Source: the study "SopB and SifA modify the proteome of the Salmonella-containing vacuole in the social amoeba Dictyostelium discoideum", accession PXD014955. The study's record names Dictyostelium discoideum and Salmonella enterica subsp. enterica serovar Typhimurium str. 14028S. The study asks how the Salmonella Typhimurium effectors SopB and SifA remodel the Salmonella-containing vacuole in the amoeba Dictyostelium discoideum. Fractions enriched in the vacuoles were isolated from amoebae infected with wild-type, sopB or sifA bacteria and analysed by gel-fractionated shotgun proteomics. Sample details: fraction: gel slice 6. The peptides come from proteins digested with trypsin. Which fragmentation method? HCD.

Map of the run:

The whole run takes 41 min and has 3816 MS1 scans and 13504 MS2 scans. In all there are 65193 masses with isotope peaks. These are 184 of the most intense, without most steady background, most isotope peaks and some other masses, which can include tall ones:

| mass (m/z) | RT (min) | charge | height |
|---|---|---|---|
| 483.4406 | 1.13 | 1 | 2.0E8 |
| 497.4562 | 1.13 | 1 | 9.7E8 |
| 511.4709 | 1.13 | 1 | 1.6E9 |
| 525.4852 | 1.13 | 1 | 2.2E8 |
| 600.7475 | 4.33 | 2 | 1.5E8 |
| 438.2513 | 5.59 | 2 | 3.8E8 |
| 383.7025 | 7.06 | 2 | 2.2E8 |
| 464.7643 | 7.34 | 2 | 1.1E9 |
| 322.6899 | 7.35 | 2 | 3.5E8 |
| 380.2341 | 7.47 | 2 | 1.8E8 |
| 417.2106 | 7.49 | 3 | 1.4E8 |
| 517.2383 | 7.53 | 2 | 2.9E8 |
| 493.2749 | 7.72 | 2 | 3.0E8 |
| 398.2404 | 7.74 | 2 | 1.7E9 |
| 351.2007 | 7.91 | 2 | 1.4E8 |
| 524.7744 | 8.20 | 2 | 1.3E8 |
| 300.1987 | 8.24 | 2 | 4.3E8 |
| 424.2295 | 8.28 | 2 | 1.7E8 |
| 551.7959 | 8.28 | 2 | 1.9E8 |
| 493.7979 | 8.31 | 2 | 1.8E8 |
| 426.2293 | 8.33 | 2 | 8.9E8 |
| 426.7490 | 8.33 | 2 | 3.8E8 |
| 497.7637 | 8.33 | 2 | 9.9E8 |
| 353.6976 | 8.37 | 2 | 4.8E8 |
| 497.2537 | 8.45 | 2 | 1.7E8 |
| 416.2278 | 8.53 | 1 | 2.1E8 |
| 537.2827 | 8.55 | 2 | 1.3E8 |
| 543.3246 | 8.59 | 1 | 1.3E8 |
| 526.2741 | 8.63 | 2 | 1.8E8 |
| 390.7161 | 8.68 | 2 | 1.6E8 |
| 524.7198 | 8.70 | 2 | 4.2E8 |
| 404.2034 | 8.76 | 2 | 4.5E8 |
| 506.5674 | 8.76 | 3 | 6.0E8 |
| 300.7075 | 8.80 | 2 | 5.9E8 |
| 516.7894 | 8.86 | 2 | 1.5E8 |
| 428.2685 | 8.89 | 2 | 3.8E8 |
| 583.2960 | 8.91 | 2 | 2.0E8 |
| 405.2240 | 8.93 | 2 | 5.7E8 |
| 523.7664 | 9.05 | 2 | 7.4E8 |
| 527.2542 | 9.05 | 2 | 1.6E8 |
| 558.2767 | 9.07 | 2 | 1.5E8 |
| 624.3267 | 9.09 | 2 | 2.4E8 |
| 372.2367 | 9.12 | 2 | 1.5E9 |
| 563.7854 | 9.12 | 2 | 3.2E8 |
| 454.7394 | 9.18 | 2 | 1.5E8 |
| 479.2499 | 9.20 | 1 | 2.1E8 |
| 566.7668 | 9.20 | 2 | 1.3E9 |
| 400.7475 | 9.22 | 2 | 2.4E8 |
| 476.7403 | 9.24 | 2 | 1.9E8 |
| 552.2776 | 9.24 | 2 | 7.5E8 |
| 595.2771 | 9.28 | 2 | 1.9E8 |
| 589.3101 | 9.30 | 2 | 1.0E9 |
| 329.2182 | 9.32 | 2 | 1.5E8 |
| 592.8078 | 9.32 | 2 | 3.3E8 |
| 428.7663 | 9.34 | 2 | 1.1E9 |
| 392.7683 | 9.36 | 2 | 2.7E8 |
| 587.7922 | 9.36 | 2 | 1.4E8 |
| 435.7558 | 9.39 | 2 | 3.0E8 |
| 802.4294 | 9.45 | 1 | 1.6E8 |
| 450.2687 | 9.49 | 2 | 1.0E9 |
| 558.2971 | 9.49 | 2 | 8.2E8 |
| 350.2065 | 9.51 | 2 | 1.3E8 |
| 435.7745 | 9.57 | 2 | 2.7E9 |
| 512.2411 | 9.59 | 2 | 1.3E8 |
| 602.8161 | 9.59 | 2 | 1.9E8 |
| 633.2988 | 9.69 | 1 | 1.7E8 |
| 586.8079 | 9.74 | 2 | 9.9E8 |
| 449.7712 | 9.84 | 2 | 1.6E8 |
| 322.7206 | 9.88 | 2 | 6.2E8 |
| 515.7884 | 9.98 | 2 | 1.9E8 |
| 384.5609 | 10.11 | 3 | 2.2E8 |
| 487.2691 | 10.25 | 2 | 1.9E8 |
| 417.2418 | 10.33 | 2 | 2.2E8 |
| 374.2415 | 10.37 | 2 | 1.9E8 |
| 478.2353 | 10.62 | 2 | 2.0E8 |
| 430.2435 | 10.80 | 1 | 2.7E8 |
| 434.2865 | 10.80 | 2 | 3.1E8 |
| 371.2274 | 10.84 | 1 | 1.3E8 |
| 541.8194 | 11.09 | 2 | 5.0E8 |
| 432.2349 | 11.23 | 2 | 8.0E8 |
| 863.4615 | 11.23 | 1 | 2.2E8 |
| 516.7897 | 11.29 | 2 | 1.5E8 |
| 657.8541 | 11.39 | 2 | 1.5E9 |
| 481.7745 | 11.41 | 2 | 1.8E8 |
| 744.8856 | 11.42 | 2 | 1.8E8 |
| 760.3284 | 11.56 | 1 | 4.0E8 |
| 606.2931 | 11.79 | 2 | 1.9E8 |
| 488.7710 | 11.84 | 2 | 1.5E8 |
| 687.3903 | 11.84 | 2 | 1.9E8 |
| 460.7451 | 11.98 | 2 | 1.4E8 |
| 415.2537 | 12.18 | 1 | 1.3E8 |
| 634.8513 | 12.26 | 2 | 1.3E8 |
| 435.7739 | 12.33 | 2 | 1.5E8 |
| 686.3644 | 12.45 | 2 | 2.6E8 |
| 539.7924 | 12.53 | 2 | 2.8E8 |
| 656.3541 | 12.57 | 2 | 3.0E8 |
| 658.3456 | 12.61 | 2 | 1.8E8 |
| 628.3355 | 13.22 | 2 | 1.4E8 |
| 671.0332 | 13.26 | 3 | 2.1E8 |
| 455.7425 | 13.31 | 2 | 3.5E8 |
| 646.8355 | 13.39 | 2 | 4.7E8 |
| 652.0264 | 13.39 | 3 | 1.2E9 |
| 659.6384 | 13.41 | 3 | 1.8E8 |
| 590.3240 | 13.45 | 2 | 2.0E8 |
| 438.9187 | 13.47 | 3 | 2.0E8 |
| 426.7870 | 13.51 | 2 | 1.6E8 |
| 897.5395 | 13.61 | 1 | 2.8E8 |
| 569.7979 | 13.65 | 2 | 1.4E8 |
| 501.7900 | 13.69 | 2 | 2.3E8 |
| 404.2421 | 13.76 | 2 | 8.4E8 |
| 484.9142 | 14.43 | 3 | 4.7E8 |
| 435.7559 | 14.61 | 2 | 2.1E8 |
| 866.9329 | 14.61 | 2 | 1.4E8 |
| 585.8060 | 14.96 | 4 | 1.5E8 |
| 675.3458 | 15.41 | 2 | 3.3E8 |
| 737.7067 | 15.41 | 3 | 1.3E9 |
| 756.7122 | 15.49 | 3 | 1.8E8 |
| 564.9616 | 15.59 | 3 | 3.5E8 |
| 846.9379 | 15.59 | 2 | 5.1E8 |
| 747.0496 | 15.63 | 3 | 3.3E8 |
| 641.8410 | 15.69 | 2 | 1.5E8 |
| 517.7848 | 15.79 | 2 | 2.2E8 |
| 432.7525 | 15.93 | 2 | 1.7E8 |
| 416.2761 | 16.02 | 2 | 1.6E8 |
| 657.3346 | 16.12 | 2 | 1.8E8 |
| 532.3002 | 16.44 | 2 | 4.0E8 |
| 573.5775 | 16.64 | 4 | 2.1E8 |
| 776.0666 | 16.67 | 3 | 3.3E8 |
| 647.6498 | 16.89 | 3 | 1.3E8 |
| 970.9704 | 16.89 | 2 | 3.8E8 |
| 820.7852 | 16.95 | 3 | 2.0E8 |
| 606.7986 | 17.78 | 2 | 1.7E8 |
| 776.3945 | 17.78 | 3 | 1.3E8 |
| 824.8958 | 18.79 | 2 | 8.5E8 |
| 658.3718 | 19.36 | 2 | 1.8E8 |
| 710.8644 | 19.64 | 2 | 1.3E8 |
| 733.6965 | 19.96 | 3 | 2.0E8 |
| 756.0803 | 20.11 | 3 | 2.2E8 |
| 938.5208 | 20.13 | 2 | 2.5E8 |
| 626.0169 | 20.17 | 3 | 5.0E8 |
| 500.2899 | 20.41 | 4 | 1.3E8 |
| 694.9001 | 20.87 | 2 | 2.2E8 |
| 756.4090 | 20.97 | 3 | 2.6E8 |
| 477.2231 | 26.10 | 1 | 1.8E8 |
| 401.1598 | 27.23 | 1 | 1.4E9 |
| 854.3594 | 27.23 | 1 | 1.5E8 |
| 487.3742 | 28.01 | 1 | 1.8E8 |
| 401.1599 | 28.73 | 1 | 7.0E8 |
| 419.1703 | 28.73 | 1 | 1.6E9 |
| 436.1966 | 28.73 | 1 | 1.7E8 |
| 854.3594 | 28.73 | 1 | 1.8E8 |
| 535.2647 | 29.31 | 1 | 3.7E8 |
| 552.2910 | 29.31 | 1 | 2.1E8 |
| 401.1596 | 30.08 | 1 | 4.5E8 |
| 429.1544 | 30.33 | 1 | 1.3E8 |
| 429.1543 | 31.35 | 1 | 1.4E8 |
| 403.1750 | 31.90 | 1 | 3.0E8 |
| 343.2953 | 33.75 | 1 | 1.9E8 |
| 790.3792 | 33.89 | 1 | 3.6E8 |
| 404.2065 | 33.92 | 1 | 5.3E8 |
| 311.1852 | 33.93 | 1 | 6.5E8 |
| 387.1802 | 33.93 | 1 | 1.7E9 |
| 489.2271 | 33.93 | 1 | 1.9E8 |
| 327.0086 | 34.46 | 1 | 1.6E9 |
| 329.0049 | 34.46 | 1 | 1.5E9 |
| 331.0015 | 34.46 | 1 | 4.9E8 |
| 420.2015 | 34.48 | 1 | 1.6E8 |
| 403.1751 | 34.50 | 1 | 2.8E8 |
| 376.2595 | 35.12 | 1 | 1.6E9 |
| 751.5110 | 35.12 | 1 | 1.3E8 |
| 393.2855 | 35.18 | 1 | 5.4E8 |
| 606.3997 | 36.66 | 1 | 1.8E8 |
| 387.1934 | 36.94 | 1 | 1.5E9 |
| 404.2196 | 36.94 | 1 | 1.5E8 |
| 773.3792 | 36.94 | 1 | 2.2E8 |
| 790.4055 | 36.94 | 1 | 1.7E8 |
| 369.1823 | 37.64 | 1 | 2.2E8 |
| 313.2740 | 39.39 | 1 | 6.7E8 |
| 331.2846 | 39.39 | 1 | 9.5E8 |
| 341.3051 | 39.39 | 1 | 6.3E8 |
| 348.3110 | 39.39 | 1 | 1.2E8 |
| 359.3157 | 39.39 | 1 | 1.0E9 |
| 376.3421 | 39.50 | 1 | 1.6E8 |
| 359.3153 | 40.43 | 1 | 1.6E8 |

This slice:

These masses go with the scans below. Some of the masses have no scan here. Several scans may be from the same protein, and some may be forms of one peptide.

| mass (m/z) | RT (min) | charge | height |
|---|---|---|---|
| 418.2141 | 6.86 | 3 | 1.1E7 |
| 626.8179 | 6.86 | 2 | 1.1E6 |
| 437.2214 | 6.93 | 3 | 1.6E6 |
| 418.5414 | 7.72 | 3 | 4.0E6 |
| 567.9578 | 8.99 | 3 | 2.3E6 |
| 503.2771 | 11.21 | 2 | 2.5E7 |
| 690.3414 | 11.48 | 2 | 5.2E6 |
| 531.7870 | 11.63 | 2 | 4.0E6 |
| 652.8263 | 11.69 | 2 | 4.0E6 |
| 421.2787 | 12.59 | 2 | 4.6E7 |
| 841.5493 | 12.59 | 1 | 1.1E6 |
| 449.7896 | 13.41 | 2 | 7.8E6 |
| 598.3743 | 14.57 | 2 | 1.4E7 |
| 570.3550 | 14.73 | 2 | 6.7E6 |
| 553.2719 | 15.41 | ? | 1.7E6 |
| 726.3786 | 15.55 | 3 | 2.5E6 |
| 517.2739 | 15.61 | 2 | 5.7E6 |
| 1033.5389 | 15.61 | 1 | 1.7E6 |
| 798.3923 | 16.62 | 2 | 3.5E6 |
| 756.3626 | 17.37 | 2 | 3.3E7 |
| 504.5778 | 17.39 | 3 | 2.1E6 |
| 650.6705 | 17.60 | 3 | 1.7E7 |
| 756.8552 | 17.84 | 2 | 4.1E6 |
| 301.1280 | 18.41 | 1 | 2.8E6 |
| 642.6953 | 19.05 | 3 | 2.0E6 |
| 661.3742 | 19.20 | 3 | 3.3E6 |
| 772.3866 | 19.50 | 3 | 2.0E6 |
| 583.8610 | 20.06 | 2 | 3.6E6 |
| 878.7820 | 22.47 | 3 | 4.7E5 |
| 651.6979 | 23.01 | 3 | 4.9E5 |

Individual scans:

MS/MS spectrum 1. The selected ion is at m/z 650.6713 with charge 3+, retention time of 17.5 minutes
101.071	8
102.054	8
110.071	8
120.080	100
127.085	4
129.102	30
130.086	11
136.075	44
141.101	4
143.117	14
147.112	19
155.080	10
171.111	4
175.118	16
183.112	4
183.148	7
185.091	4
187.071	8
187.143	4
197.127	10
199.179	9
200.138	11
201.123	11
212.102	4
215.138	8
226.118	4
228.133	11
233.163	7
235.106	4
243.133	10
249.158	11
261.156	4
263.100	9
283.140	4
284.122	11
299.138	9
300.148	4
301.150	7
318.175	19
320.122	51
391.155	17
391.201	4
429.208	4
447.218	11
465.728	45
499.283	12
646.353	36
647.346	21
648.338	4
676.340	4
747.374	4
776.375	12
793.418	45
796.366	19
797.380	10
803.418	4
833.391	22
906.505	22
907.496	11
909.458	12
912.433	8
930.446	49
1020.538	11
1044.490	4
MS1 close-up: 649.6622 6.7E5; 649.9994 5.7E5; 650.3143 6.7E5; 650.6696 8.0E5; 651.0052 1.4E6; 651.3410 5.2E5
Likeliest peptide: KGELAFFLNPGESLEGNK (99%)
Source protein: Major vault protein alpha (mvpA, P34118)
Matched peaks:
- 147.112: y1
- 261.156: y2
- 318.175: y3
- 447.218: y4
- 776.375: y7
- 833.391: y8
- 930.446: y9
- 465.728: y9^2+
- 1044.490: y10
- 499.283: b5
- 646.353: b6
- 793.418: b7
- 906.505: b8
- 1020.538: b9
- 129.102: y1-H2O
- 130.086: y1-NH3
- 301.150: y3-NH3
- 429.208: y4-H2O
- 912.433: y9-H2O
- 127.085: internal PG-CO
- 155.080: internal PG
- 183.112: internal SL-H2O
- 187.071: internal GE
- 200.138: internal LN-CO
- 201.123: internal SL
- 212.102: internal NP
- 215.138: internal EL-CO
- 228.133: internal LN
- 243.133: internal EL
- 284.122: internal PGE
- 102.054: imm(E)
- 120.080: imm(F)

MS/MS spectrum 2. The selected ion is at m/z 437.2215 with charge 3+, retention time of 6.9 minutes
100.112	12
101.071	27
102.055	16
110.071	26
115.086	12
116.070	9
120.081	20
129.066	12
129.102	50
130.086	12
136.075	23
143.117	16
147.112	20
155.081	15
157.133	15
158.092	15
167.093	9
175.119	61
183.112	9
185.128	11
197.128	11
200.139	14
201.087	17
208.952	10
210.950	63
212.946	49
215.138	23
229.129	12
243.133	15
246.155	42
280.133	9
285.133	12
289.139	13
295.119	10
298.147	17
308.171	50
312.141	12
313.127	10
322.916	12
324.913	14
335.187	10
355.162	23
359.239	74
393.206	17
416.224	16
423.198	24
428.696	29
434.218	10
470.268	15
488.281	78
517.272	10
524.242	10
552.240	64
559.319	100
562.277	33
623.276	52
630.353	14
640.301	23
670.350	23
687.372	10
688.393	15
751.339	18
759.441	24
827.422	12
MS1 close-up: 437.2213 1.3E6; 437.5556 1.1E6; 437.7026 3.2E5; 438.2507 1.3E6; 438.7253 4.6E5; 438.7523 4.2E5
Likeliest peptide: (+57.02)-IHDEAQAELAR (55%); alternatively IH(+57.02)DEAQAELAR (20%)
Too few site-determining ions to place the modification firmly.
Source protein: Major vault protein alpha (mvpA, P34118), if the peptide is right
Matched peaks under the best match:
- 175.119: y1
- 246.155: y2
- 359.239: y3
- 488.281: y4
- 559.319: y5
- 687.372: y6
- 308.171: b2
- 423.198: b3
- 552.240: b4
- 623.276: b5
- 312.141: b5^2+
- 751.339: b6
- 158.092: y1-NH3
- 229.129: y2-NH3
- 470.268: y4-H2O
- 670.350: y6-NH3
- 335.187: y6-H2O^2+
- 524.242: b9-NH3^2+
- 143.117: a1
- 157.133: internal LA-CO
- 185.128: internal LA
- 201.087: internal EA
- 215.138: internal EL-CO
- 243.133: internal EL
- 101.071: imm(Q)
- 102.055: imm(E)
- 110.071: imm(H)

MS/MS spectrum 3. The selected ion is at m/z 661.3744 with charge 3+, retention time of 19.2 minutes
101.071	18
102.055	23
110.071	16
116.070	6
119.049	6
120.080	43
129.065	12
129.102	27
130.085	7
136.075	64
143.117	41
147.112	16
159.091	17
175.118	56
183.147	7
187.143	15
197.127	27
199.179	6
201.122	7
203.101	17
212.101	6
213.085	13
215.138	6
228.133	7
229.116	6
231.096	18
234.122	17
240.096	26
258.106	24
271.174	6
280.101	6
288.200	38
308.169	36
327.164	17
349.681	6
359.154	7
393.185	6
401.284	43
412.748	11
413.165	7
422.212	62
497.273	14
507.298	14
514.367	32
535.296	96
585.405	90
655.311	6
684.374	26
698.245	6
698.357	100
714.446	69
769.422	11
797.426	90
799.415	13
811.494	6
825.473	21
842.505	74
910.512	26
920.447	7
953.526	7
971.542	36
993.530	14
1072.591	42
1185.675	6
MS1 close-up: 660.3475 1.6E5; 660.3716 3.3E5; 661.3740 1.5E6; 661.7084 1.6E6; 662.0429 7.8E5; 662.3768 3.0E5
Likeliest peptide: (+57.02)-IHNIYVLTEQEALLLR (50%); alternatively IH(+57.02)NIYVLTEQEALLLR (20%)
Too few site-determining ions to place the modification firmly.
Source protein: Major vault protein alpha (mvpA, P34118), if the peptide is right
Matched peaks under the best match:
- 175.118: y1
- 288.200: y2
- 401.284: y3
- 514.367: y4
- 585.405: y5
- 714.446: y6
- 842.505: y7
- 971.542: y8
- 1072.591: y9
- 1185.675: y10
- 308.169: b2
- 422.212: b3
- 535.296: b4
- 698.357: b5
- 349.681: b5^2+
- 797.426: b6
- 910.512: b7
- 271.174: y2-NH3
- 825.473: y7-NH3
- 412.748: y7-H2O^2+
- 953.526: y8-H2O
- 497.273: b8-H2O^2+
- 143.117: a1
- 507.298: a4
- 187.143: internal LT-CO
- 197.127: internal LT-H2O
- 203.101: internal TE-CO
- 213.085: internal TE-H2O
- 215.138: internal LT
- 228.133: internal NI
- 231.096: internal TE
- 240.096: internal EQ-H2O
- 258.106: internal EQ
- 359.154: internal TEQ
- 101.071: imm(Q)
- 102.055: imm(E)
- 110.071: imm(H)
- 136.075: imm(Y)

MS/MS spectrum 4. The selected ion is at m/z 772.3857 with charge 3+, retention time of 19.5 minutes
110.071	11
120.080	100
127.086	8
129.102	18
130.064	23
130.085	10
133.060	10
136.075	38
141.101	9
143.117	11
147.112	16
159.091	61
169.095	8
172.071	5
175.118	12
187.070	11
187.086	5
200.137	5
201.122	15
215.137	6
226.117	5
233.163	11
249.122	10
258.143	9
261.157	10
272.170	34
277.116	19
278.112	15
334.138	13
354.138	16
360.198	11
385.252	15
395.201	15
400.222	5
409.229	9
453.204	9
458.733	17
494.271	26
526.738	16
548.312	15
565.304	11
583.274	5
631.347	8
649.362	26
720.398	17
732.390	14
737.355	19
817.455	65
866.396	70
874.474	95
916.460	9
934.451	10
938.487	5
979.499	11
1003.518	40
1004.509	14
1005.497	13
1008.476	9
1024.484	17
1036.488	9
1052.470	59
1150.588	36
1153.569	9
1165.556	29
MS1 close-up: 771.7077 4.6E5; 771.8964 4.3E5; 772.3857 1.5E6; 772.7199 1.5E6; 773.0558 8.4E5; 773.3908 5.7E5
Likeliest peptide: VTH(+57.02)VAGDEWLFEGPATYLPR (55%); alternatively (+57.02)-VTHVAGDEWLFEGPATYLPR (15%)
Too few site-determining ions to place the modification firmly.
Source protein: Major vault protein alpha (mvpA, P34118), if the peptide is right
Matched peaks under the best match:
- 175.118: y1
- 272.170: y2
- 385.252: y3
- 548.312: y4
- 649.362: y5
- 720.398: y6
- 817.455: y7
- 409.229: y7^2+
- 874.474: y8
- 1003.518: y9
- 1150.588: y10
- 201.122: b2
- 395.201: b3
- 494.271: b4
- 565.304: b5
- 737.355: b7
- 866.396: b8
- 1052.470: b9
- 526.738: b9^2+
- 1165.556: b10
- 583.274: b10^2+
- 631.347: y5-H2O
- 400.222: y7-H2O^2+
- 1024.484: a9
- 141.101: internal PA-CO
- 169.095: internal PA
- 187.070: internal EG
- 226.117: internal GPA
- 233.163: internal LF-CO
- 249.122: internal FE-CO
- 261.157: internal LF
- 277.116: internal FE
- 334.138: internal FEG
- 110.071: imm(H)
- 120.080: imm(F)
- 136.075: imm(Y)
- 159.091: imm(W)

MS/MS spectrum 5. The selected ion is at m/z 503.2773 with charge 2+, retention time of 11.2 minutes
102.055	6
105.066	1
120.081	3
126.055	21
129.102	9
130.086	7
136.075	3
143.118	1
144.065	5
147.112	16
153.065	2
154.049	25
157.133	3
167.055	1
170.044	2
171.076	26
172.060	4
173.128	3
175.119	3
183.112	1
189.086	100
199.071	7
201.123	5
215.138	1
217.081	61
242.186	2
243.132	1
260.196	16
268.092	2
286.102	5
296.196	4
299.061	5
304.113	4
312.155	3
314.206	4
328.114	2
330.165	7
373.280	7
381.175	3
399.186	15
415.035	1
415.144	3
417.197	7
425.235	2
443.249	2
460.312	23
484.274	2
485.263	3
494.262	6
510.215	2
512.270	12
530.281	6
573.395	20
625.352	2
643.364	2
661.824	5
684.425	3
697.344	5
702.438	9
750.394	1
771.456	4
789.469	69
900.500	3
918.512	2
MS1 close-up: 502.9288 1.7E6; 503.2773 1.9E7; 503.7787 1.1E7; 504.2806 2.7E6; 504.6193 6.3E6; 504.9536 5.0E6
Likeliest peptide: SESEISLLK (99%)
Source protein: Major vault protein alpha (mvpA, P34118)
Matched peaks:
- 147.112: y1
- 260.196: y2
- 373.280: y3
- 460.312: y4
- 573.395: y5
- 702.438: y6
- 789.469: y7
- 918.512: y8
- 217.081: b2
- 304.113: b3
- 129.102: y1-H2O
- 130.086: y1-NH3
- 242.186: y2-H2O
- 684.425: y6-H2O
- 771.456: y7-H2O
- 900.500: y8-H2O
- 199.071: b2-H2O
- 286.102: b3-H2O
- 415.144: b4-H2O
- 189.086: a2
- 173.128: internal IS-CO
- 183.112: internal IS-H2O
- 201.123: internal IS
- 215.138: internal EI-CO
- 243.132: internal EI
- 296.196: internal ISL-H2O
- 312.155: internal SEI-H2O
- 314.206: internal ISL
- 330.165: internal SEI
- 417.197: internal SEIS
- 443.249: internal EISL
- 102.055: imm(E)

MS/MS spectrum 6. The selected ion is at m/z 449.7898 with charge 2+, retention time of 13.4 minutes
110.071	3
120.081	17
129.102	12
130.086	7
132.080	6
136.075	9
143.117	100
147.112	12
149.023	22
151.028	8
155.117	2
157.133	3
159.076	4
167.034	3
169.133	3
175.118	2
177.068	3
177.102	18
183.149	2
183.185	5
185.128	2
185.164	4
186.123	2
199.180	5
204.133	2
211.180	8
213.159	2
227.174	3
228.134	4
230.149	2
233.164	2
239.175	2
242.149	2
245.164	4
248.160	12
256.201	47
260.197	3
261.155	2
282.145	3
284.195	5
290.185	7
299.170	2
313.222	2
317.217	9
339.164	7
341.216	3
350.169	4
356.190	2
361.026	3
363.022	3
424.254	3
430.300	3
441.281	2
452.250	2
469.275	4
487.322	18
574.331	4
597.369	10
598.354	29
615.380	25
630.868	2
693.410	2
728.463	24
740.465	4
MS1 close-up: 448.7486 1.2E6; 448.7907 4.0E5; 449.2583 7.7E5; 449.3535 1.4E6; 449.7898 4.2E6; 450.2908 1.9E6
Likeliest peptide: (+57.02)-LLQGLGLK (85%)
Source protein: Major vault protein alpha (mvpA, P34118)
Matched peaks:
- 147.112: y1
- 260.197: y2
- 317.217: y3
- 430.300: y4
- 487.322: y5
- 615.380: y6
- 728.463: y7
- 284.195: b2
- 469.275: b4
- 129.102: y1-H2O
- 130.086: y1-NH3
- 598.354: y6-NH3
- 452.250: b4-NH3
- 143.117: a1
- 256.201: a2
- 441.281: a4
- 228.134: internal GLG
- 242.149: internal LQ
- 299.170: internal LQG
- 341.216: internal GLGL
- 356.190: internal QGLG

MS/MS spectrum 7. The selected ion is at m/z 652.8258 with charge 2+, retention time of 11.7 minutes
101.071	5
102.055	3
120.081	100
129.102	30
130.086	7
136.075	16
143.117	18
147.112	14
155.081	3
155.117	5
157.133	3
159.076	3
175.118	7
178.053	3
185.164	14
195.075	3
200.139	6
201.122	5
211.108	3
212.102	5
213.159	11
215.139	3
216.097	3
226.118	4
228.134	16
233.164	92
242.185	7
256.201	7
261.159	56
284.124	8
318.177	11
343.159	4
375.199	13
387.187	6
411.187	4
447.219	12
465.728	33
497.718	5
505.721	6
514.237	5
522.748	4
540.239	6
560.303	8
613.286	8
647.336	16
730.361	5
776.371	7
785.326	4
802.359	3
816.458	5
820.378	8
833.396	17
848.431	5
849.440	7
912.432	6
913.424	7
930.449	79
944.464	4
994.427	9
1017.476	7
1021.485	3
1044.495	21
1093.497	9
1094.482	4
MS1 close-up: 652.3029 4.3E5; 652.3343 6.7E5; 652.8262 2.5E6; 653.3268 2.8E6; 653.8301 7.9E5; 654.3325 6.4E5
Relative to scan 1, this peptide measures about 645.36 Da lighter. Recurring here: that scan's y1, y3, y4, y7, y8, y9 and y9^2+. Moved by the same mass: scan 1's b8 to 261.159 (b2 here).
Likeliest peptide: FLNPGESLEGNK (99%)
Source protein: Major vault protein alpha (mvpA, P34118)
Matched peaks:
- 147.112: y1
- 318.177: y3
- 447.219: y4
- 560.303: y5
- 647.336: y6
- 776.371: y7
- 833.396: y8
- 930.449: y9
- 465.728: y9^2+
- 522.748: y10^2+
- 261.159: b2
- 375.199: b3
- 1044.495: b10
- 129.102: y1-H2O
- 130.086: y1-NH3
- 912.432: y9-H2O
- 913.424: y9-NH3
- 514.237: y10-NH3^2+
- 233.164: a2
- 155.081: internal PG
- 200.139: internal LN-CO
- 201.122: internal SL
- 212.102: internal NP
- 228.134: internal LN
- 284.124: internal PGE
- 387.187: internal GESL
- 102.055: imm(E)
- 120.081: imm(F)

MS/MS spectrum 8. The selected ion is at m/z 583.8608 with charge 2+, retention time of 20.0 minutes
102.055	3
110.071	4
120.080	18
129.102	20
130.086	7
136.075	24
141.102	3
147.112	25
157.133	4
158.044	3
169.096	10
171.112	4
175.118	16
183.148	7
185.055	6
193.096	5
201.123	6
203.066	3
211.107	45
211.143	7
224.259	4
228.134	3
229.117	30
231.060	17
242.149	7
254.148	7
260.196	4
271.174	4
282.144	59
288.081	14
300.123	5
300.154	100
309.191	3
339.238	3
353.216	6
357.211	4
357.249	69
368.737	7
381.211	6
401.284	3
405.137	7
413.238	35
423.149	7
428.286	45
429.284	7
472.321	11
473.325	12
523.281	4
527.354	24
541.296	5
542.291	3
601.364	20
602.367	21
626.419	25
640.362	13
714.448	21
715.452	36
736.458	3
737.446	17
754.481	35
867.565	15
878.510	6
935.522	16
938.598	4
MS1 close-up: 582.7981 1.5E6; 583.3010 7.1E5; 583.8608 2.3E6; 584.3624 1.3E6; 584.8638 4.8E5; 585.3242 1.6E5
Likeliest peptide: (+27.99)-VTALQVVAPLK (90%)
Source protein: Major vault protein alpha (mvpA, P34118)
Matched peaks:
- 147.112: y1
- 260.196: y2
- 357.249: y3
- 428.286: y4
- 527.354: y5
- 626.419: y6
- 754.481: y7
- 867.565: y8
- 938.598: y9
- 229.117: b2
- 300.154: b3
- 413.238: b4
- 541.296: b5
- 640.362: b6
- 129.102: y1-H2O
- 130.086: y1-NH3
- 339.238: y3-H2O
- 737.446: y7-NH3
- 211.107: b2-H2O
- 282.144: b3-H2O
- 523.281: b5-H2O
- 201.123: a2
- 141.102: internal AP-CO
- 169.096: internal AP
- 171.112: internal VA
- 183.148: internal PL-CO
- 211.143: internal PL
- 228.134: internal QV
- 242.149: internal LQ

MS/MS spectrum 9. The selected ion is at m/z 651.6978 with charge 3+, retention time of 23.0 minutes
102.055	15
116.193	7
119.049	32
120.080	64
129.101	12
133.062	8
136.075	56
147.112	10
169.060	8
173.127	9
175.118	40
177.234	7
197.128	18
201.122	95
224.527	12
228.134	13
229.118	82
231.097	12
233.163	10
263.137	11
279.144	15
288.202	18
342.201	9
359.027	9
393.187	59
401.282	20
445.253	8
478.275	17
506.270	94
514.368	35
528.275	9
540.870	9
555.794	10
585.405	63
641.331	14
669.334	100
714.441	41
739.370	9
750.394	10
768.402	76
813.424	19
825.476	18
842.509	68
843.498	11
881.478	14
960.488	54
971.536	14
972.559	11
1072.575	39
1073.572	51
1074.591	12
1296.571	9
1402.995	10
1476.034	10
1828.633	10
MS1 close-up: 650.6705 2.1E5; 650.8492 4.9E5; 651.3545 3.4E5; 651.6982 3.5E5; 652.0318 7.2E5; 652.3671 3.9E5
Likeliest peptide: (+27.99)-IHNIYVLTEQEALLLR (90%)
Source protein: Major vault protein alpha (mvpA, P34118)
Matched peaks:
- 175.118: y1
- 288.202: y2
- 401.282: y3
- 514.368: y4
- 585.405: y5
- 714.441: y6
- 842.509: y7
- 971.536: y8
- 279.144: b2
- 393.187: b3
- 506.270: b4
- 669.334: b5
- 768.402: b6
- 881.478: b7
- 825.476: y7-NH3
- 750.394: b6-H2O
- 478.275: a4
- 228.134: internal NI
- 231.097: internal TE
- 263.137: internal YV
- 102.055: imm(E)
- 136.075: imm(Y)

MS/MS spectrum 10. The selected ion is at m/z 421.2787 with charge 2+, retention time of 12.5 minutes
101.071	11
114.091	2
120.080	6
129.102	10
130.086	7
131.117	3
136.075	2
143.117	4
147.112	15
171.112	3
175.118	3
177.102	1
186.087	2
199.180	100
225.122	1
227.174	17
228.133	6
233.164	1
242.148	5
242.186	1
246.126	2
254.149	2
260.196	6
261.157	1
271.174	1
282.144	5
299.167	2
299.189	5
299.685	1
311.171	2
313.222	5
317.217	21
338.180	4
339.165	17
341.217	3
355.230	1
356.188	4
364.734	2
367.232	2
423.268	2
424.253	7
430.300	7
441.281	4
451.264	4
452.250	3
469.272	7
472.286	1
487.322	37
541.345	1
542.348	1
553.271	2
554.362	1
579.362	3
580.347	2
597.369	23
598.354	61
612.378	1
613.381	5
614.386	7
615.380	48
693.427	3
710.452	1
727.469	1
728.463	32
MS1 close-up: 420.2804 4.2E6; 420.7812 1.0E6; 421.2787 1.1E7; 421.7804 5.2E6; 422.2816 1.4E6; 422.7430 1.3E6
Against scan 6, the neutral mass is about 57.02 Da lighter. Recurring here: that scan's y1, y2, y3, y4, y5, y6 and y7. Moved by the same mass: scan 6's b2 to 227.174.
Likeliest peptide: LLQGLGLK (98%)
Source protein: Major vault protein alpha (mvpA, P34118)
Matched peaks:
- 147.112: y1
- 260.196: y2
- 317.217: y3
- 430.300: y4
- 487.322: y5
- 615.380: y6
- 728.463: y7
- 364.734: y7^2+
- 227.174: b2
- 355.230: b3
- 129.102: y1-H2O
- 130.086: y1-NH3
- 242.186: y2-H2O
- 598.354: y6-NH3
- 199.180: a2
- 143.117: internal GL-CO
- 171.112: internal GL
- 186.087: internal QG
- 228.133: internal GLG
- 242.148: internal LQ
- 341.217: internal GLGL
- 101.071: imm(Q)

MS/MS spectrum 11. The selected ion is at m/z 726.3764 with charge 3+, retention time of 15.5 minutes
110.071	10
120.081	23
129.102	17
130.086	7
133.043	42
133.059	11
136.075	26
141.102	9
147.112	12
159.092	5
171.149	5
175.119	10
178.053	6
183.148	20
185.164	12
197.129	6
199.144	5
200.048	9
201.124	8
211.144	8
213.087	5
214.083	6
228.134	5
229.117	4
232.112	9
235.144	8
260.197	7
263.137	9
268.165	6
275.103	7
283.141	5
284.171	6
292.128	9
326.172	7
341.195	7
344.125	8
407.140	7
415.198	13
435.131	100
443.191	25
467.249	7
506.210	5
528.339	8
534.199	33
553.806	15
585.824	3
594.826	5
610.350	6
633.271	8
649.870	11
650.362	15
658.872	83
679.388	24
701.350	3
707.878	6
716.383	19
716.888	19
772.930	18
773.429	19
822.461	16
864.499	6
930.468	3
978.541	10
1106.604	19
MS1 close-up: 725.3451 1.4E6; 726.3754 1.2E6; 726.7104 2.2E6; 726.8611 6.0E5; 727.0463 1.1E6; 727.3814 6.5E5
Likeliest peptide: (-17.03)-QYC(+57.02)VVLDPIGANGKPQLGHK (99%)
Source protein: Major vault protein alpha (mvpA, P34118)
Matched peaks:
- 147.112: y1
- 284.171: y2
- 341.195: y3
- 679.388: y6
- 864.499: y8
- 978.541: y9
- 1106.604: y11
- 553.806: y11^2+
- 610.350: y12^2+
- 658.872: y13^2+
- 716.383: y14^2+
- 772.930: y15^2+
- 822.461: y16^2+
- 275.103: b2
- 435.131: b3
- 534.199: b4
- 633.271: b5
- 129.102: y1-H2O
- 130.086: y1-NH3
- 650.362: y13-NH3^2+
- 707.878: y14-NH3^2+
- 407.140: a3
- 171.149: internal VV-CO
- 183.148: internal PI-CO
- 199.144: internal VV
- 201.124: internal LD-CO
- 211.144: internal PI
- 213.087: internal DP
- 229.117: internal LD
- 268.165: internal PIG
- 326.172: internal LDP
- 110.071: imm(H)
- 133.043: imm(C(cam))
- 136.075: imm(Y)
- 716.888: y14^2+ M+1
- 773.429: y15^2+ M+1

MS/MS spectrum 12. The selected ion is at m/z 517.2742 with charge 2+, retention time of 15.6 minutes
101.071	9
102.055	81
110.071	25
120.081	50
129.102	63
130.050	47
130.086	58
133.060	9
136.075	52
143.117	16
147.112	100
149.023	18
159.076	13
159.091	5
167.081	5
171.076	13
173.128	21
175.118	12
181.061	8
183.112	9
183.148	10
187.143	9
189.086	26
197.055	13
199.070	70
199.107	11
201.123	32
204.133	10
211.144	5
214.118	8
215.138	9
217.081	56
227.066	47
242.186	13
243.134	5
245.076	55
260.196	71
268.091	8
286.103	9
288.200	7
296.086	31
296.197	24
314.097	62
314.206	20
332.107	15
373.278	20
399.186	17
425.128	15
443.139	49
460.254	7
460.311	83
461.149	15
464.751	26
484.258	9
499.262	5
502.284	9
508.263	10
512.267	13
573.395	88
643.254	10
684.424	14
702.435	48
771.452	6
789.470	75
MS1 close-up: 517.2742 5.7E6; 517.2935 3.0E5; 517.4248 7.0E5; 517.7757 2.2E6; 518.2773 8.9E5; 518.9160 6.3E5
Compared with scan 5, the neutral mass is about 27.99 Da heavier. The peaks in common include scan 5's y1, y2, y3, y4, y5, y6 and y7. Moved by the same mass: that scan's b2 to 245.076, b3 to 332.107.
Likeliest peptide: (+27.99)-SESEISLLK (90%)
Source protein: Major vault protein alpha (mvpA, P34118)
Matched peaks:
- 147.112: y1
- 260.196: y2
- 373.278: y3
- 460.311: y4
- 573.395: y5
- 702.435: y6
- 789.470: y7
- 245.076: b2
- 332.107: b3
- 461.149: b4
- 129.102: y1-H2O
- 130.086: y1-NH3
- 242.186: y2-H2O
- 684.424: y6-H2O
- 771.452: y7-H2O
- 227.066: b2-H2O
- 314.097: b3-H2O
- 443.139: b4-H2O
- 643.254: b6-H2O
- 217.081: a2
- 508.263: p-H2O^2+
- 173.128: internal IS-CO
- 183.112: internal IS-H2O
- 201.123: internal IS
- 215.138: internal EI-CO
- 243.134: internal EI
- 296.197: internal ISL-H2O
- 314.206: internal ISL
- 102.055: imm(E)

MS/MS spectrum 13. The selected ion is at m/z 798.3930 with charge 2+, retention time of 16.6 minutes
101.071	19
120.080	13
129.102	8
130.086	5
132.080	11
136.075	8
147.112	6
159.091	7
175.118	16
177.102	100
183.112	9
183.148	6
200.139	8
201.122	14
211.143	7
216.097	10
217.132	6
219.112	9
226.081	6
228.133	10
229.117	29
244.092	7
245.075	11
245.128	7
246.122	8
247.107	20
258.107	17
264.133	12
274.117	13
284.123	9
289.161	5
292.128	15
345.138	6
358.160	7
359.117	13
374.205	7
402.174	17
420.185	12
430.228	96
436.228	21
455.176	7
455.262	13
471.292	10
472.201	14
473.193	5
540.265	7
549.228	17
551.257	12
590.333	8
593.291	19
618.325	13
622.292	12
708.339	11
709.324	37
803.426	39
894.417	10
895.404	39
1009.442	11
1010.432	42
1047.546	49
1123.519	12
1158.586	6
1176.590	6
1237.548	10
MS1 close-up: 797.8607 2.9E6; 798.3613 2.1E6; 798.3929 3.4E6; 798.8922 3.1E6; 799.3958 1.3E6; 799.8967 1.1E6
Likeliest peptide: (+57.02)-FSQEPFPLYPGEK (70%)
Source protein: Major vault protein alpha (mvpA, P34118), if the peptide is right
Matched peaks:
- 147.112: y1
- 430.228: y4
- 593.291: y5
- 803.426: y7
- 1047.546: y9
- 1176.590: y10
- 292.128: b2
- 420.185: b3
- 549.228: b4
- 129.102: y1-H2O
- 130.086: y1-NH3
- 1158.586: y10-H2O
- 274.117: b2-H2O
- 402.174: b3-H2O
- 177.102: a1
- 264.133: a2
- 183.148: internal PL-CO
- 211.143: internal PL
- 216.097: internal SQ
- 217.132: internal PF-CO
- 245.128: internal PF
- 258.107: internal QE
- 284.123: internal PGE
- 345.138: internal SQE
- 374.205: internal PLY
- 455.262: internal PFPL
- 618.325: internal PFPLY
- 101.071: imm(Q)
- 120.080: imm(F)
- 136.075: imm(Y)

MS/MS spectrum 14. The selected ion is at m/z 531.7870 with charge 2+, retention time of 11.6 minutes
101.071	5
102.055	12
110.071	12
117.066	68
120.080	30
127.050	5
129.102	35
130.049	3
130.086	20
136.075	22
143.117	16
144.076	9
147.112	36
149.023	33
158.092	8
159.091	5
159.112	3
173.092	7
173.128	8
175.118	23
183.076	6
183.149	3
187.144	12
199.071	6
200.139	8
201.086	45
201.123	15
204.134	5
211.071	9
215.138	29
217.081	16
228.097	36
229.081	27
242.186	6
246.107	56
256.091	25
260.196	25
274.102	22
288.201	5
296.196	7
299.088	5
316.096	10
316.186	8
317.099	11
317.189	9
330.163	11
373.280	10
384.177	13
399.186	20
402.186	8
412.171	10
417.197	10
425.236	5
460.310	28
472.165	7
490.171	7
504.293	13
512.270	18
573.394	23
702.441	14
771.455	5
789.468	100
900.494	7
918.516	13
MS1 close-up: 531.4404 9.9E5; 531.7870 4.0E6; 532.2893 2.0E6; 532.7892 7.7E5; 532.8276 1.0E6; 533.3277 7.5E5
Compared with scan 5, this peptide measures about 57.02 Da heavier. The peaks in common include that scan's y1, y2, y3, y4, y5, y6, y7 and y8. Moved by the same mass: that scan's b2 to 274.102.
Likeliest peptide: (+57.02)-SESEISLLK (85%)
Source protein: Major vault protein alpha (mvpA, P34118)
Matched peaks:
- 147.112: y1
- 260.196: y2
- 373.280: y3
- 460.310: y4
- 573.394: y5
- 702.441: y6
- 789.468: y7
- 918.516: y8
- 274.102: b2
- 490.171: b4
- 129.102: y1-H2O
- 130.086: y1-NH3
- 242.186: y2-H2O
- 771.455: y7-H2O
- 900.494: y8-H2O
- 256.091: b2-H2O
- 472.165: b4-H2O
- 117.066: a1
- 246.107: a2
- 173.128: internal IS-CO
- 199.071: internal ES-H2O
- 201.123: internal IS
- 217.081: internal ES
- 330.163: internal SEI
- 417.197: internal SEIS
- 102.055: imm(E)

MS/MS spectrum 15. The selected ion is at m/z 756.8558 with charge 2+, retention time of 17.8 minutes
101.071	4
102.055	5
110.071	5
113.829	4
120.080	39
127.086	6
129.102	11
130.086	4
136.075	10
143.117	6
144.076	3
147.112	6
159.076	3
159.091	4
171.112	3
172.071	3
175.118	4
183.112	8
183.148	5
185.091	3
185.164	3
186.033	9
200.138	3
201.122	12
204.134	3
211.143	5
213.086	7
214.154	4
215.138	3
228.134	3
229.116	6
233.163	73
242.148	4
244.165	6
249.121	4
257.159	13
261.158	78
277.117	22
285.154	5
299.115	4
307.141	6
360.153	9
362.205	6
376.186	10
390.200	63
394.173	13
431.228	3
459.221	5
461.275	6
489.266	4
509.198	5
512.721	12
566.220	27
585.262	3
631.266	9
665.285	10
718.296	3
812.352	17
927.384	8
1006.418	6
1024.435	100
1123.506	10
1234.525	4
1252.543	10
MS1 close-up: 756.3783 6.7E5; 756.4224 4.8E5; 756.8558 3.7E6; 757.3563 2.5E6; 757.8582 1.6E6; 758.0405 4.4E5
Likeliest peptide: IFQ(+0.98)VPDFVGDSC(+57.02)K (99%)
Source protein: Major vault protein alpha (mvpA, P34118)
Matched peaks:
- 147.112: y1
- 307.141: y2
- 394.173: y3
- 509.198: y4
- 566.220: y5
- 665.285: y6
- 812.352: y7
- 927.384: y8
- 1024.435: y9
- 512.721: y9^2+
- 1123.506: y10
- 1252.543: y11
- 261.158: b2
- 390.200: b3
- 489.266: b4
- 129.102: y1-H2O
- 130.086: y1-NH3
- 1006.418: y9-H2O
- 1234.525: y11-H2O
- 233.163: a2
- 362.205: a3
- 461.275: a4
- 185.091: internal PD-CO
- 201.122: internal Q(+0.98)V-CO
- 213.086: internal PD
- 229.116: internal Q(+0.98)V
- 249.121: internal FQ(+0.98)-CO
- 277.117: internal FQ(+0.98)
- 360.153: internal PDF
- 376.186: internal FQ(+0.98)V
- 459.221: internal VPDF
- 631.266: internal PDFVGD
- 120.080: imm(F)

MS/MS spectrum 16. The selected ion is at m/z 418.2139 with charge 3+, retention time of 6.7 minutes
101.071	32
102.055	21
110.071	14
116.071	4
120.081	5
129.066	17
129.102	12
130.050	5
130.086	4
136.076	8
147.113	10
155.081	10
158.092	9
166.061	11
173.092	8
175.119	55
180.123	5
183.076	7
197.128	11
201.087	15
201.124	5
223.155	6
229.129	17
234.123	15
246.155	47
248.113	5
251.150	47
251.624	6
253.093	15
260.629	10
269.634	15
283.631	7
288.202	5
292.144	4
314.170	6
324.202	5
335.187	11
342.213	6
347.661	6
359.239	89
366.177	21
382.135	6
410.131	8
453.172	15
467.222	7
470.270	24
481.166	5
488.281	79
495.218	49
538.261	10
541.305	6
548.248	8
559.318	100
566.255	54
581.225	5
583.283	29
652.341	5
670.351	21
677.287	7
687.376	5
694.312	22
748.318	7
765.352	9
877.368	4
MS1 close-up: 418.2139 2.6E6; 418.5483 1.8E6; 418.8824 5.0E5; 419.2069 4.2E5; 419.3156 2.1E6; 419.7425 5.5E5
Likeliest peptide: IHDEAQAELAR (99%)
Source protein: Major vault protein alpha (mvpA, P34118)
Matched peaks:
- 175.119: y1
- 246.155: y2
- 359.239: y3
- 180.123: y3^2+
- 488.281: y4
- 559.318: y5
- 687.376: y6
- 251.150: b2
- 366.177: b3
- 495.218: b4
- 248.113: b4^2+
- 566.255: b5
- 283.631: b5^2+
- 694.312: b6
- 347.661: b6^2+
- 765.352: b7
- 158.092: y1-NH3
- 229.129: y2-NH3
- 342.213: y3-NH3
- 470.270: y4-H2O
- 541.305: y5-H2O
- 670.351: y6-NH3
- 335.187: y6-H2O^2+
- 548.248: b5-H2O
- 677.287: b6-NH3
- 748.318: b7-NH3
- 877.368: b8-NH3
- 223.155: a2
- 467.222: a4
- 538.261: a5
- 173.092: internal EA-CO
- 183.076: internal EA-H2O
- 201.087: internal EA
- 253.093: internal HD
- 314.170: internal AEL
- 382.135: internal HDE
- 453.172: internal HDEA
- 101.071: imm(Q)
- 102.055: imm(E)
- 110.071: imm(H)

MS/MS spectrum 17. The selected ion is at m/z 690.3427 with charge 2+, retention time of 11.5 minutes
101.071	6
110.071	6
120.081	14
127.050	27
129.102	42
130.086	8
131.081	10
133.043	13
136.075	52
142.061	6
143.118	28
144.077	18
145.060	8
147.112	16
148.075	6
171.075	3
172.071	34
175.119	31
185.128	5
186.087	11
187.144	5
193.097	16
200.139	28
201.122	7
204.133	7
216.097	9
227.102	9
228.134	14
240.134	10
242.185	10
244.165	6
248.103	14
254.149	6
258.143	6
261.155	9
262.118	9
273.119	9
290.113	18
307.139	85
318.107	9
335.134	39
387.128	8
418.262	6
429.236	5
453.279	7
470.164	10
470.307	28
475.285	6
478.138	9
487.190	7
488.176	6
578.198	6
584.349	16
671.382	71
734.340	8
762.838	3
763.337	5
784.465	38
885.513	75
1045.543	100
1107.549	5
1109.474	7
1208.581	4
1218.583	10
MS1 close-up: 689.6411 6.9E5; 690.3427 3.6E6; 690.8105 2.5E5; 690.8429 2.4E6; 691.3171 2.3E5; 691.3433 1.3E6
Likeliest peptide: (+57.02)-NYC(+57.02)TISNPVVR (75%)
Source protein: Major vault protein alpha (mvpA, P34118), if the peptide is right
Matched peaks:
- 175.119: y1
- 470.307: y4
- 584.349: y5
- 671.382: y6
- 784.465: y7
- 885.513: y8
- 1045.543: y9
- 172.071: b1
- 335.134: b2
- 453.279: y4-NH3
- 318.107: b2-NH3
- 478.138: b3-NH3
- 578.198: b4-H2O
- 144.077: a1
- 307.139: a2
- 201.122: internal IS
- 133.043: imm(C(cam))
- 136.075: imm(Y)

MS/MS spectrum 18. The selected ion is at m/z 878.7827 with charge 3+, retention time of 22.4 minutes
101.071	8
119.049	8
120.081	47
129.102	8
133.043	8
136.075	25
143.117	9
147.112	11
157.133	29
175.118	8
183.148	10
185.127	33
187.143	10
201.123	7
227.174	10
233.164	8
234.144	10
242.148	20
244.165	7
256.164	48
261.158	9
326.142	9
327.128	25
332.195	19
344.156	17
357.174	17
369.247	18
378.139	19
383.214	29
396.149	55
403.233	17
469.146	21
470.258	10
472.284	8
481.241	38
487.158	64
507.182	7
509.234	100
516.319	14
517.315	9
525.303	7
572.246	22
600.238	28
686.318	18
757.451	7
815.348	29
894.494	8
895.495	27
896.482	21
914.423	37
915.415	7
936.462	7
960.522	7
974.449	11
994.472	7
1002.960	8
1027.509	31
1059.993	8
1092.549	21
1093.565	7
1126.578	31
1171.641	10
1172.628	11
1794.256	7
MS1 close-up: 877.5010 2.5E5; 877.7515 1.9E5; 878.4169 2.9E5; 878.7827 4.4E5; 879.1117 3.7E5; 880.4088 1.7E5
Likeliest peptide: AIALFLGPDFM(+15.99)TDVVIVETSDHAR with an M+1 precursor (99%)
Source protein: Major vault protein alpha (mvpA, P34118)
Matched peaks:
- 175.118: y1
- 383.214: y3
- 686.318: y6
- 815.348: y7
- 914.423: y8
- 1027.509: y9
- 1126.578: y10
- 974.449: y17^2+
- 1002.960: y18^2+
- 185.127: b2
- 256.164: b3
- 369.247: b4
- 516.319: b5
- 157.133: a2
- 332.195: internal ALF
- 120.081: imm(F)

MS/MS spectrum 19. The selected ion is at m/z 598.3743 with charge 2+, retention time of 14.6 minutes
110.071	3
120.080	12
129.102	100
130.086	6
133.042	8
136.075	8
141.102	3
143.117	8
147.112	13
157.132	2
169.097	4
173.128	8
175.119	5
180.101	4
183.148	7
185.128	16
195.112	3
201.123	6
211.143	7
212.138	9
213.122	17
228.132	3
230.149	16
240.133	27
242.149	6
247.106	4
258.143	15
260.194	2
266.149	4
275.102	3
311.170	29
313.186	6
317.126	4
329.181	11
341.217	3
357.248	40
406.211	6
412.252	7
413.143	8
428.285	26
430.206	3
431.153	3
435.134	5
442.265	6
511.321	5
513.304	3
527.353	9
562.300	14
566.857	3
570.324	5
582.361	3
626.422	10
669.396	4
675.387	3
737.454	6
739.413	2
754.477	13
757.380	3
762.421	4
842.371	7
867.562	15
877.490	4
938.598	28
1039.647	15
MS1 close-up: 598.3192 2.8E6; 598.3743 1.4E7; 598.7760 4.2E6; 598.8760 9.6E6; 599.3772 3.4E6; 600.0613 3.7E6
Against scan 8, the neutral mass is about 29.03 Da heavier. The peaks in common include that scan's y2, y3, y4, y5, y6, y7, y8 and y9. Shifted by that mass: that scan's b2 to 258.143, b3 to 329.181, b4 to 442.265, b5 to 570.324, b6 to 669.396.
Likeliest peptide: (+57.02)-VTALQVVAPLK (85%)
Source protein: Major vault protein alpha (mvpA, P34118)
Matched peaks:
- 147.112: y1
- 260.194: y2
- 357.248: y3
- 428.285: y4
- 527.353: y5
- 626.422: y6
- 754.477: y7
- 867.562: y8
- 938.598: y9
- 1039.647: y10
- 258.143: b2
- 329.181: b3
- 442.265: b4
- 570.324: b5
- 669.396: b6
- 130.086: y1-NH3
- 737.454: y7-NH3
- 511.321: y10-H2O^2+
- 240.133: b2-H2O
- 311.170: b3-H2O
- 129.102: a1
- 230.149: a2
- 141.102: internal AP-CO
- 157.132: internal AL-CO
- 169.097: internal AP
- 183.148: internal PL-CO
- 185.128: internal AL
- 211.143: internal PL
- 228.132: internal QV
- 242.149: internal LQ
- 313.186: internal ALQ
- 341.217: internal LQV
- 412.252: internal ALQV

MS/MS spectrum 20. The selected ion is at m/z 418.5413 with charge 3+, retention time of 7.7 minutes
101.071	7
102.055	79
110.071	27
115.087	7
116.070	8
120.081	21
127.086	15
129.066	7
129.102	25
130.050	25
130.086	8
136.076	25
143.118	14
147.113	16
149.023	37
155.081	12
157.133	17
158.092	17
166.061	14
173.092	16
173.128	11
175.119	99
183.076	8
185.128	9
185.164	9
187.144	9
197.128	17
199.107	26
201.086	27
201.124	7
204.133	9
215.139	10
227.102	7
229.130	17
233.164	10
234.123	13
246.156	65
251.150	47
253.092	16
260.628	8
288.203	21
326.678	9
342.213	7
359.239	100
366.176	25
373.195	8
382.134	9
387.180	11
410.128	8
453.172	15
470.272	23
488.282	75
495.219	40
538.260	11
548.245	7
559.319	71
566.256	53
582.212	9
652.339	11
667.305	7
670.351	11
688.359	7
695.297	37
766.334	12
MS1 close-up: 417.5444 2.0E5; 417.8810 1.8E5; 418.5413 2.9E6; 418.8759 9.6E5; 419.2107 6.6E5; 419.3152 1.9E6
Compared with scan 16, the neutral mass is about 0.98 Da heavier. Recurring here: scan 16's b3, b4, b5, y1, y2, y3, y4 and y5. Shifted by that mass: scan 16's b6 to 695.297, b7 to 766.334, y6 to 688.359.
Likeliest peptide: IHDEAQ(+0.98)AELAR (99%)
Source protein: Major vault protein alpha (mvpA, P34118)
Matched peaks:
- 175.119: y1
- 246.156: y2
- 359.239: y3
- 488.282: y4
- 559.319: y5
- 688.359: y6
- 251.150: b2
- 366.176: b3
- 495.219: b4
- 566.256: b5
- 695.297: b6
- 766.334: b7
- 158.092: y1-NH3
- 229.130: y2-NH3
- 342.213: y3-NH3
- 470.272: y4-H2O
- 670.351: y6-H2O
- 548.245: b5-H2O
- 538.260: a5
- 667.305: a6
- 157.133: internal LA-CO
- 173.092: internal EA-CO
- 183.076: internal EA-H2O
- 185.128: internal LA
- 201.086: internal EA
- 253.092: internal HD
- 382.134: internal HDE
- 453.172: internal HDEA
- 102.055: imm(E)
- 110.071: imm(H)

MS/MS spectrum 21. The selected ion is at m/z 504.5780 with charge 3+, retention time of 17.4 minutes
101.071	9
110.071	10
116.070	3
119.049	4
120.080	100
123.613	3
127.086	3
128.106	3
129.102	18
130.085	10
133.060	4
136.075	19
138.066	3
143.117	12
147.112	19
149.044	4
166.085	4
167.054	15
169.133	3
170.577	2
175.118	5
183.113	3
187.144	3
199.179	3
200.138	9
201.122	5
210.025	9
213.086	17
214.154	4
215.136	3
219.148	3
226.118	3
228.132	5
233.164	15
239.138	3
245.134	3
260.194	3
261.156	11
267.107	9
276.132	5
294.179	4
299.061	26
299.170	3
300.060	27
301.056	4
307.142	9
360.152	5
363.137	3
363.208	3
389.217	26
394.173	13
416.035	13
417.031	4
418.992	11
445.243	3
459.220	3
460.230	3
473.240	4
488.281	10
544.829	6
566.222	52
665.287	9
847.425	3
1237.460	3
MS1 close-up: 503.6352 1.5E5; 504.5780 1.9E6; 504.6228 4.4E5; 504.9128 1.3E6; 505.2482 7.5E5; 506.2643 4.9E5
Compared with scan 15, this peptide measures about 0.98 Da lighter. Shared peaks include that scan's b2, y1, y2, y3, y5 and y6. Moved by the same mass: that scan's b3 to 389.217, b4 to 488.281.
Likeliest peptide: IFQVPDFVGDSC(+57.02)K (99%)
Source protein: Major vault protein alpha (mvpA, P34118)
Matched peaks:
- 147.112: y1
- 307.142: y2
- 394.173: y3
- 566.222: y5
- 665.287: y6
- 261.156: b2
- 389.217: b3
- 488.281: b4
- 847.425: b7
- 129.102: y1-H2O
- 130.085: y1-NH3
- 233.164: a2
- 200.138: internal QV-CO
- 213.086: internal PD
- 228.132: internal QV
- 276.132: internal FQ
- 360.152: internal PDF
- 459.220: internal VPDF
- 101.071: imm(Q)
- 120.080: imm(F)

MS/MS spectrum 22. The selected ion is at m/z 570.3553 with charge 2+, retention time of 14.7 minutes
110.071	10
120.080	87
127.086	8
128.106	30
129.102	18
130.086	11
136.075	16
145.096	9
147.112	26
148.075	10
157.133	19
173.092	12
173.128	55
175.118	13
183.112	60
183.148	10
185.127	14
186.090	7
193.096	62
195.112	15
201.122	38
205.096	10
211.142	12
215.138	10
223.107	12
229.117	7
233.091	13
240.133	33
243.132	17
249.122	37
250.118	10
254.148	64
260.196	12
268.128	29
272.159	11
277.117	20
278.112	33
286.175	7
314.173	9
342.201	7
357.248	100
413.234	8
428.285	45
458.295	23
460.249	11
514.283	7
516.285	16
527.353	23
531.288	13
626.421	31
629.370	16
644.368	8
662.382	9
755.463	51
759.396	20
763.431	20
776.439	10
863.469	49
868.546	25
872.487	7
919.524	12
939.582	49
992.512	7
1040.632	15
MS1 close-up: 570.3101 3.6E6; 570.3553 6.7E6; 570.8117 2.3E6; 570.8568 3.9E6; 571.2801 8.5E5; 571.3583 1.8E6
Against scan 19, this peptide measures about 56.04 Da lighter. Shared peaks include scan 19's y1, y2, y3, y4, y5 and y6. Moved by the same mass: scan 19's b5 to 514.283.
Likeliest peptide: VTALQ(+0.98)VVAPLK (99%)
Source protein: Major vault protein alpha (mvpA, P34118)
Matched peaks:
- 147.112: y1
- 260.196: y2
- 357.248: y3
- 428.285: y4
- 527.353: y5
- 626.421: y6
- 755.463: y7
- 868.546: y8
- 939.582: y9
- 1040.632: y10
- 201.122: b2
- 272.159: b3
- 514.283: b5
- 129.102: y1-H2O
- 130.086: y1-NH3
- 183.112: b2-H2O
- 254.148: b3-H2O
- 173.128: a2
- 145.096: internal TA-CO
- 157.133: internal AL-CO
- 173.092: internal TA
- 183.148: internal PL-CO
- 185.127: internal AL
- 211.142: internal PL
- 215.138: internal LQ(+0.98)-CO
- 229.117: internal Q(+0.98)V
- 243.132: internal LQ(+0.98)
- 286.175: internal TAL
- 342.201: internal LQ(+0.98)V
- 413.234: internal ALQ(+0.98)V

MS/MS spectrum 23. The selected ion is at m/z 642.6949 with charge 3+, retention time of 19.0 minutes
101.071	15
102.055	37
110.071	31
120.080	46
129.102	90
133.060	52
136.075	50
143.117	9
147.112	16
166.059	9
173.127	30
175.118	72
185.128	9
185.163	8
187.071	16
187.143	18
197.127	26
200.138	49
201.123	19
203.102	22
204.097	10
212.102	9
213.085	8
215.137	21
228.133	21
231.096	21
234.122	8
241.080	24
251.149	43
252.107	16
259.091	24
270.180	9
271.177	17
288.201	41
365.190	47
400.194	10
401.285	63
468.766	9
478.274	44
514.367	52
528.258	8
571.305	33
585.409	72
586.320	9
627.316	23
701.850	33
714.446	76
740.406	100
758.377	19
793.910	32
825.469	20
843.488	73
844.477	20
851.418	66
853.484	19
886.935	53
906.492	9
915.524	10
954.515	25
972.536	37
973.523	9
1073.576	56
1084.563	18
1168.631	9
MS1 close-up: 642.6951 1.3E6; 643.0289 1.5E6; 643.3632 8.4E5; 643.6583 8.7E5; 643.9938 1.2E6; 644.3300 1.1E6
Compared with scan 9, this peptide measures about 27.01 Da lighter. Shared peaks include scan 9's y1, y2, y3, y4, y5 and y6.
Likeliest peptide: IHNIYVLTEQ(+0.98)EALLLR (99%)
Source protein: Major vault protein alpha (mvpA, P34118)
Matched peaks:
- 175.118: y1
- 288.201: y2
- 401.285: y3
- 514.367: y4
- 585.409: y5
- 714.446: y6
- 843.488: y7
- 972.536: y8
- 1073.576: y9
- 251.149: b2
- 365.190: b3
- 478.274: b4
- 740.406: b6
- 853.484: b7
- 271.177: y2-NH3
- 825.469: y7-H2O
- 954.515: y8-H2O
- 468.766: b8-H2O^2+
- 185.128: internal AL
- 187.143: internal LT-CO
- 197.127: internal LT-H2O
- 200.138: internal NI-CO
- 203.102: internal TE-CO
- 213.085: internal TE-H2O
- 215.137: internal LT
- 228.133: internal NI
- 231.096: internal TE
- 241.080: internal EQ(+0.98)-H2O
- 252.107: internal HN
- 259.091: internal EQ(+0.98)
- 102.055: imm(E)
- 110.071: imm(H)
- 136.075: imm(Y)

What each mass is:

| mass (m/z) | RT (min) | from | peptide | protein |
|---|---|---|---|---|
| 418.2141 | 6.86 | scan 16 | IHDEAQAELAR | mvpA |
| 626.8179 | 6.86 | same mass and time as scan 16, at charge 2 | IHDEAQAELAR | mvpA |
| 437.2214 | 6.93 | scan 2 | (+57.02)-IHDEAQAELAR (uncertain) | mvpA, if the peptide is right |
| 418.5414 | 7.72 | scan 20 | IHDEAQ(+0.98)AELAR | mvpA |
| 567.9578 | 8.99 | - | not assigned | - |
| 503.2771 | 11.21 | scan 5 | SESEISLLK | mvpA |
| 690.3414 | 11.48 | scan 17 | (+57.02)-NYC(+57.02)TISNPVVR (uncertain) | mvpA, if the peptide is right |
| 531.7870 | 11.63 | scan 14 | (+57.02)-SESEISLLK | mvpA |
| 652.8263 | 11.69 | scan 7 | FLNPGESLEGNK | mvpA |
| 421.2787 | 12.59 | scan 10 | LLQGLGLK | mvpA |
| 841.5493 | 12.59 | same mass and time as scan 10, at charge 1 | LLQGLGLK | mvpA |
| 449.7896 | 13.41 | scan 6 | (+57.02)-LLQGLGLK | mvpA |
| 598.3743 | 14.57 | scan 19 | (+57.02)-VTALQVVAPLK | mvpA |
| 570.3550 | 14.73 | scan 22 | VTALQ(+0.98)VVAPLK | mvpA |
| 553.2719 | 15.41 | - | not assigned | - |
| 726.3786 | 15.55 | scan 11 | (-17.03)-QYC(+57.02)VVLDPIGANGKPQLGHK | mvpA |
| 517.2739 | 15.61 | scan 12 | (+27.99)-SESEISLLK | mvpA |
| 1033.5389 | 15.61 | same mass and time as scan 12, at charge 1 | (+27.99)-SESEISLLK | mvpA |
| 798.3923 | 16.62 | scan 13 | (+57.02)-FSQEPFPLYPGEK (uncertain) | mvpA, if the peptide is right |
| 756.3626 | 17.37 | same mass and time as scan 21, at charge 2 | IFQVPDFVGDSC(+57.02)K | mvpA |
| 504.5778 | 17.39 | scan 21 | IFQVPDFVGDSC(+57.02)K | mvpA |
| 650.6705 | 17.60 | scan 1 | KGELAFFLNPGESLEGNK | mvpA |
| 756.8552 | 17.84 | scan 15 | IFQ(+0.98)VPDFVGDSC(+57.02)K | mvpA |
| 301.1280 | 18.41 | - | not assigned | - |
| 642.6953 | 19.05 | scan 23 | IHNIYVLTEQ(+0.98)EALLLR | mvpA |
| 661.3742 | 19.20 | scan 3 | (+57.02)-IHNIYVLTEQEALLLR (uncertain) | mvpA, if the peptide is right |
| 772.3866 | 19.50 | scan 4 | VTH(+57.02)VAGDEWLFEGPATYLPR (uncertain) | mvpA, if the peptide is right |
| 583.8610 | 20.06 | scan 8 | (+27.99)-VTALQVVAPLK | mvpA |
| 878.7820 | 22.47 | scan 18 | AIALFLGPDFM(+15.99)TDVVIVETSDHAR with an M+1 precursor | mvpA |
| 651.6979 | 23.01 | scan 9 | (+27.99)-IHNIYVLTEQEALLLR | mvpA |

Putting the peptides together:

- Scans 1, 5, 6, 7, 8, 9, 10, 11, 12, 14, 15, 16, 18, 19, 20, 21, 22 and 23: 10 peptides of Major vault protein alpha (mvpA, P34118). These scans cover residues 109-119, 280-299, 303-336, 498-521, 545-557, 667-677, 729-737 and 795-802 of its 843 residues. Scans 2, 3, 4, 13 and 17 may belong here too.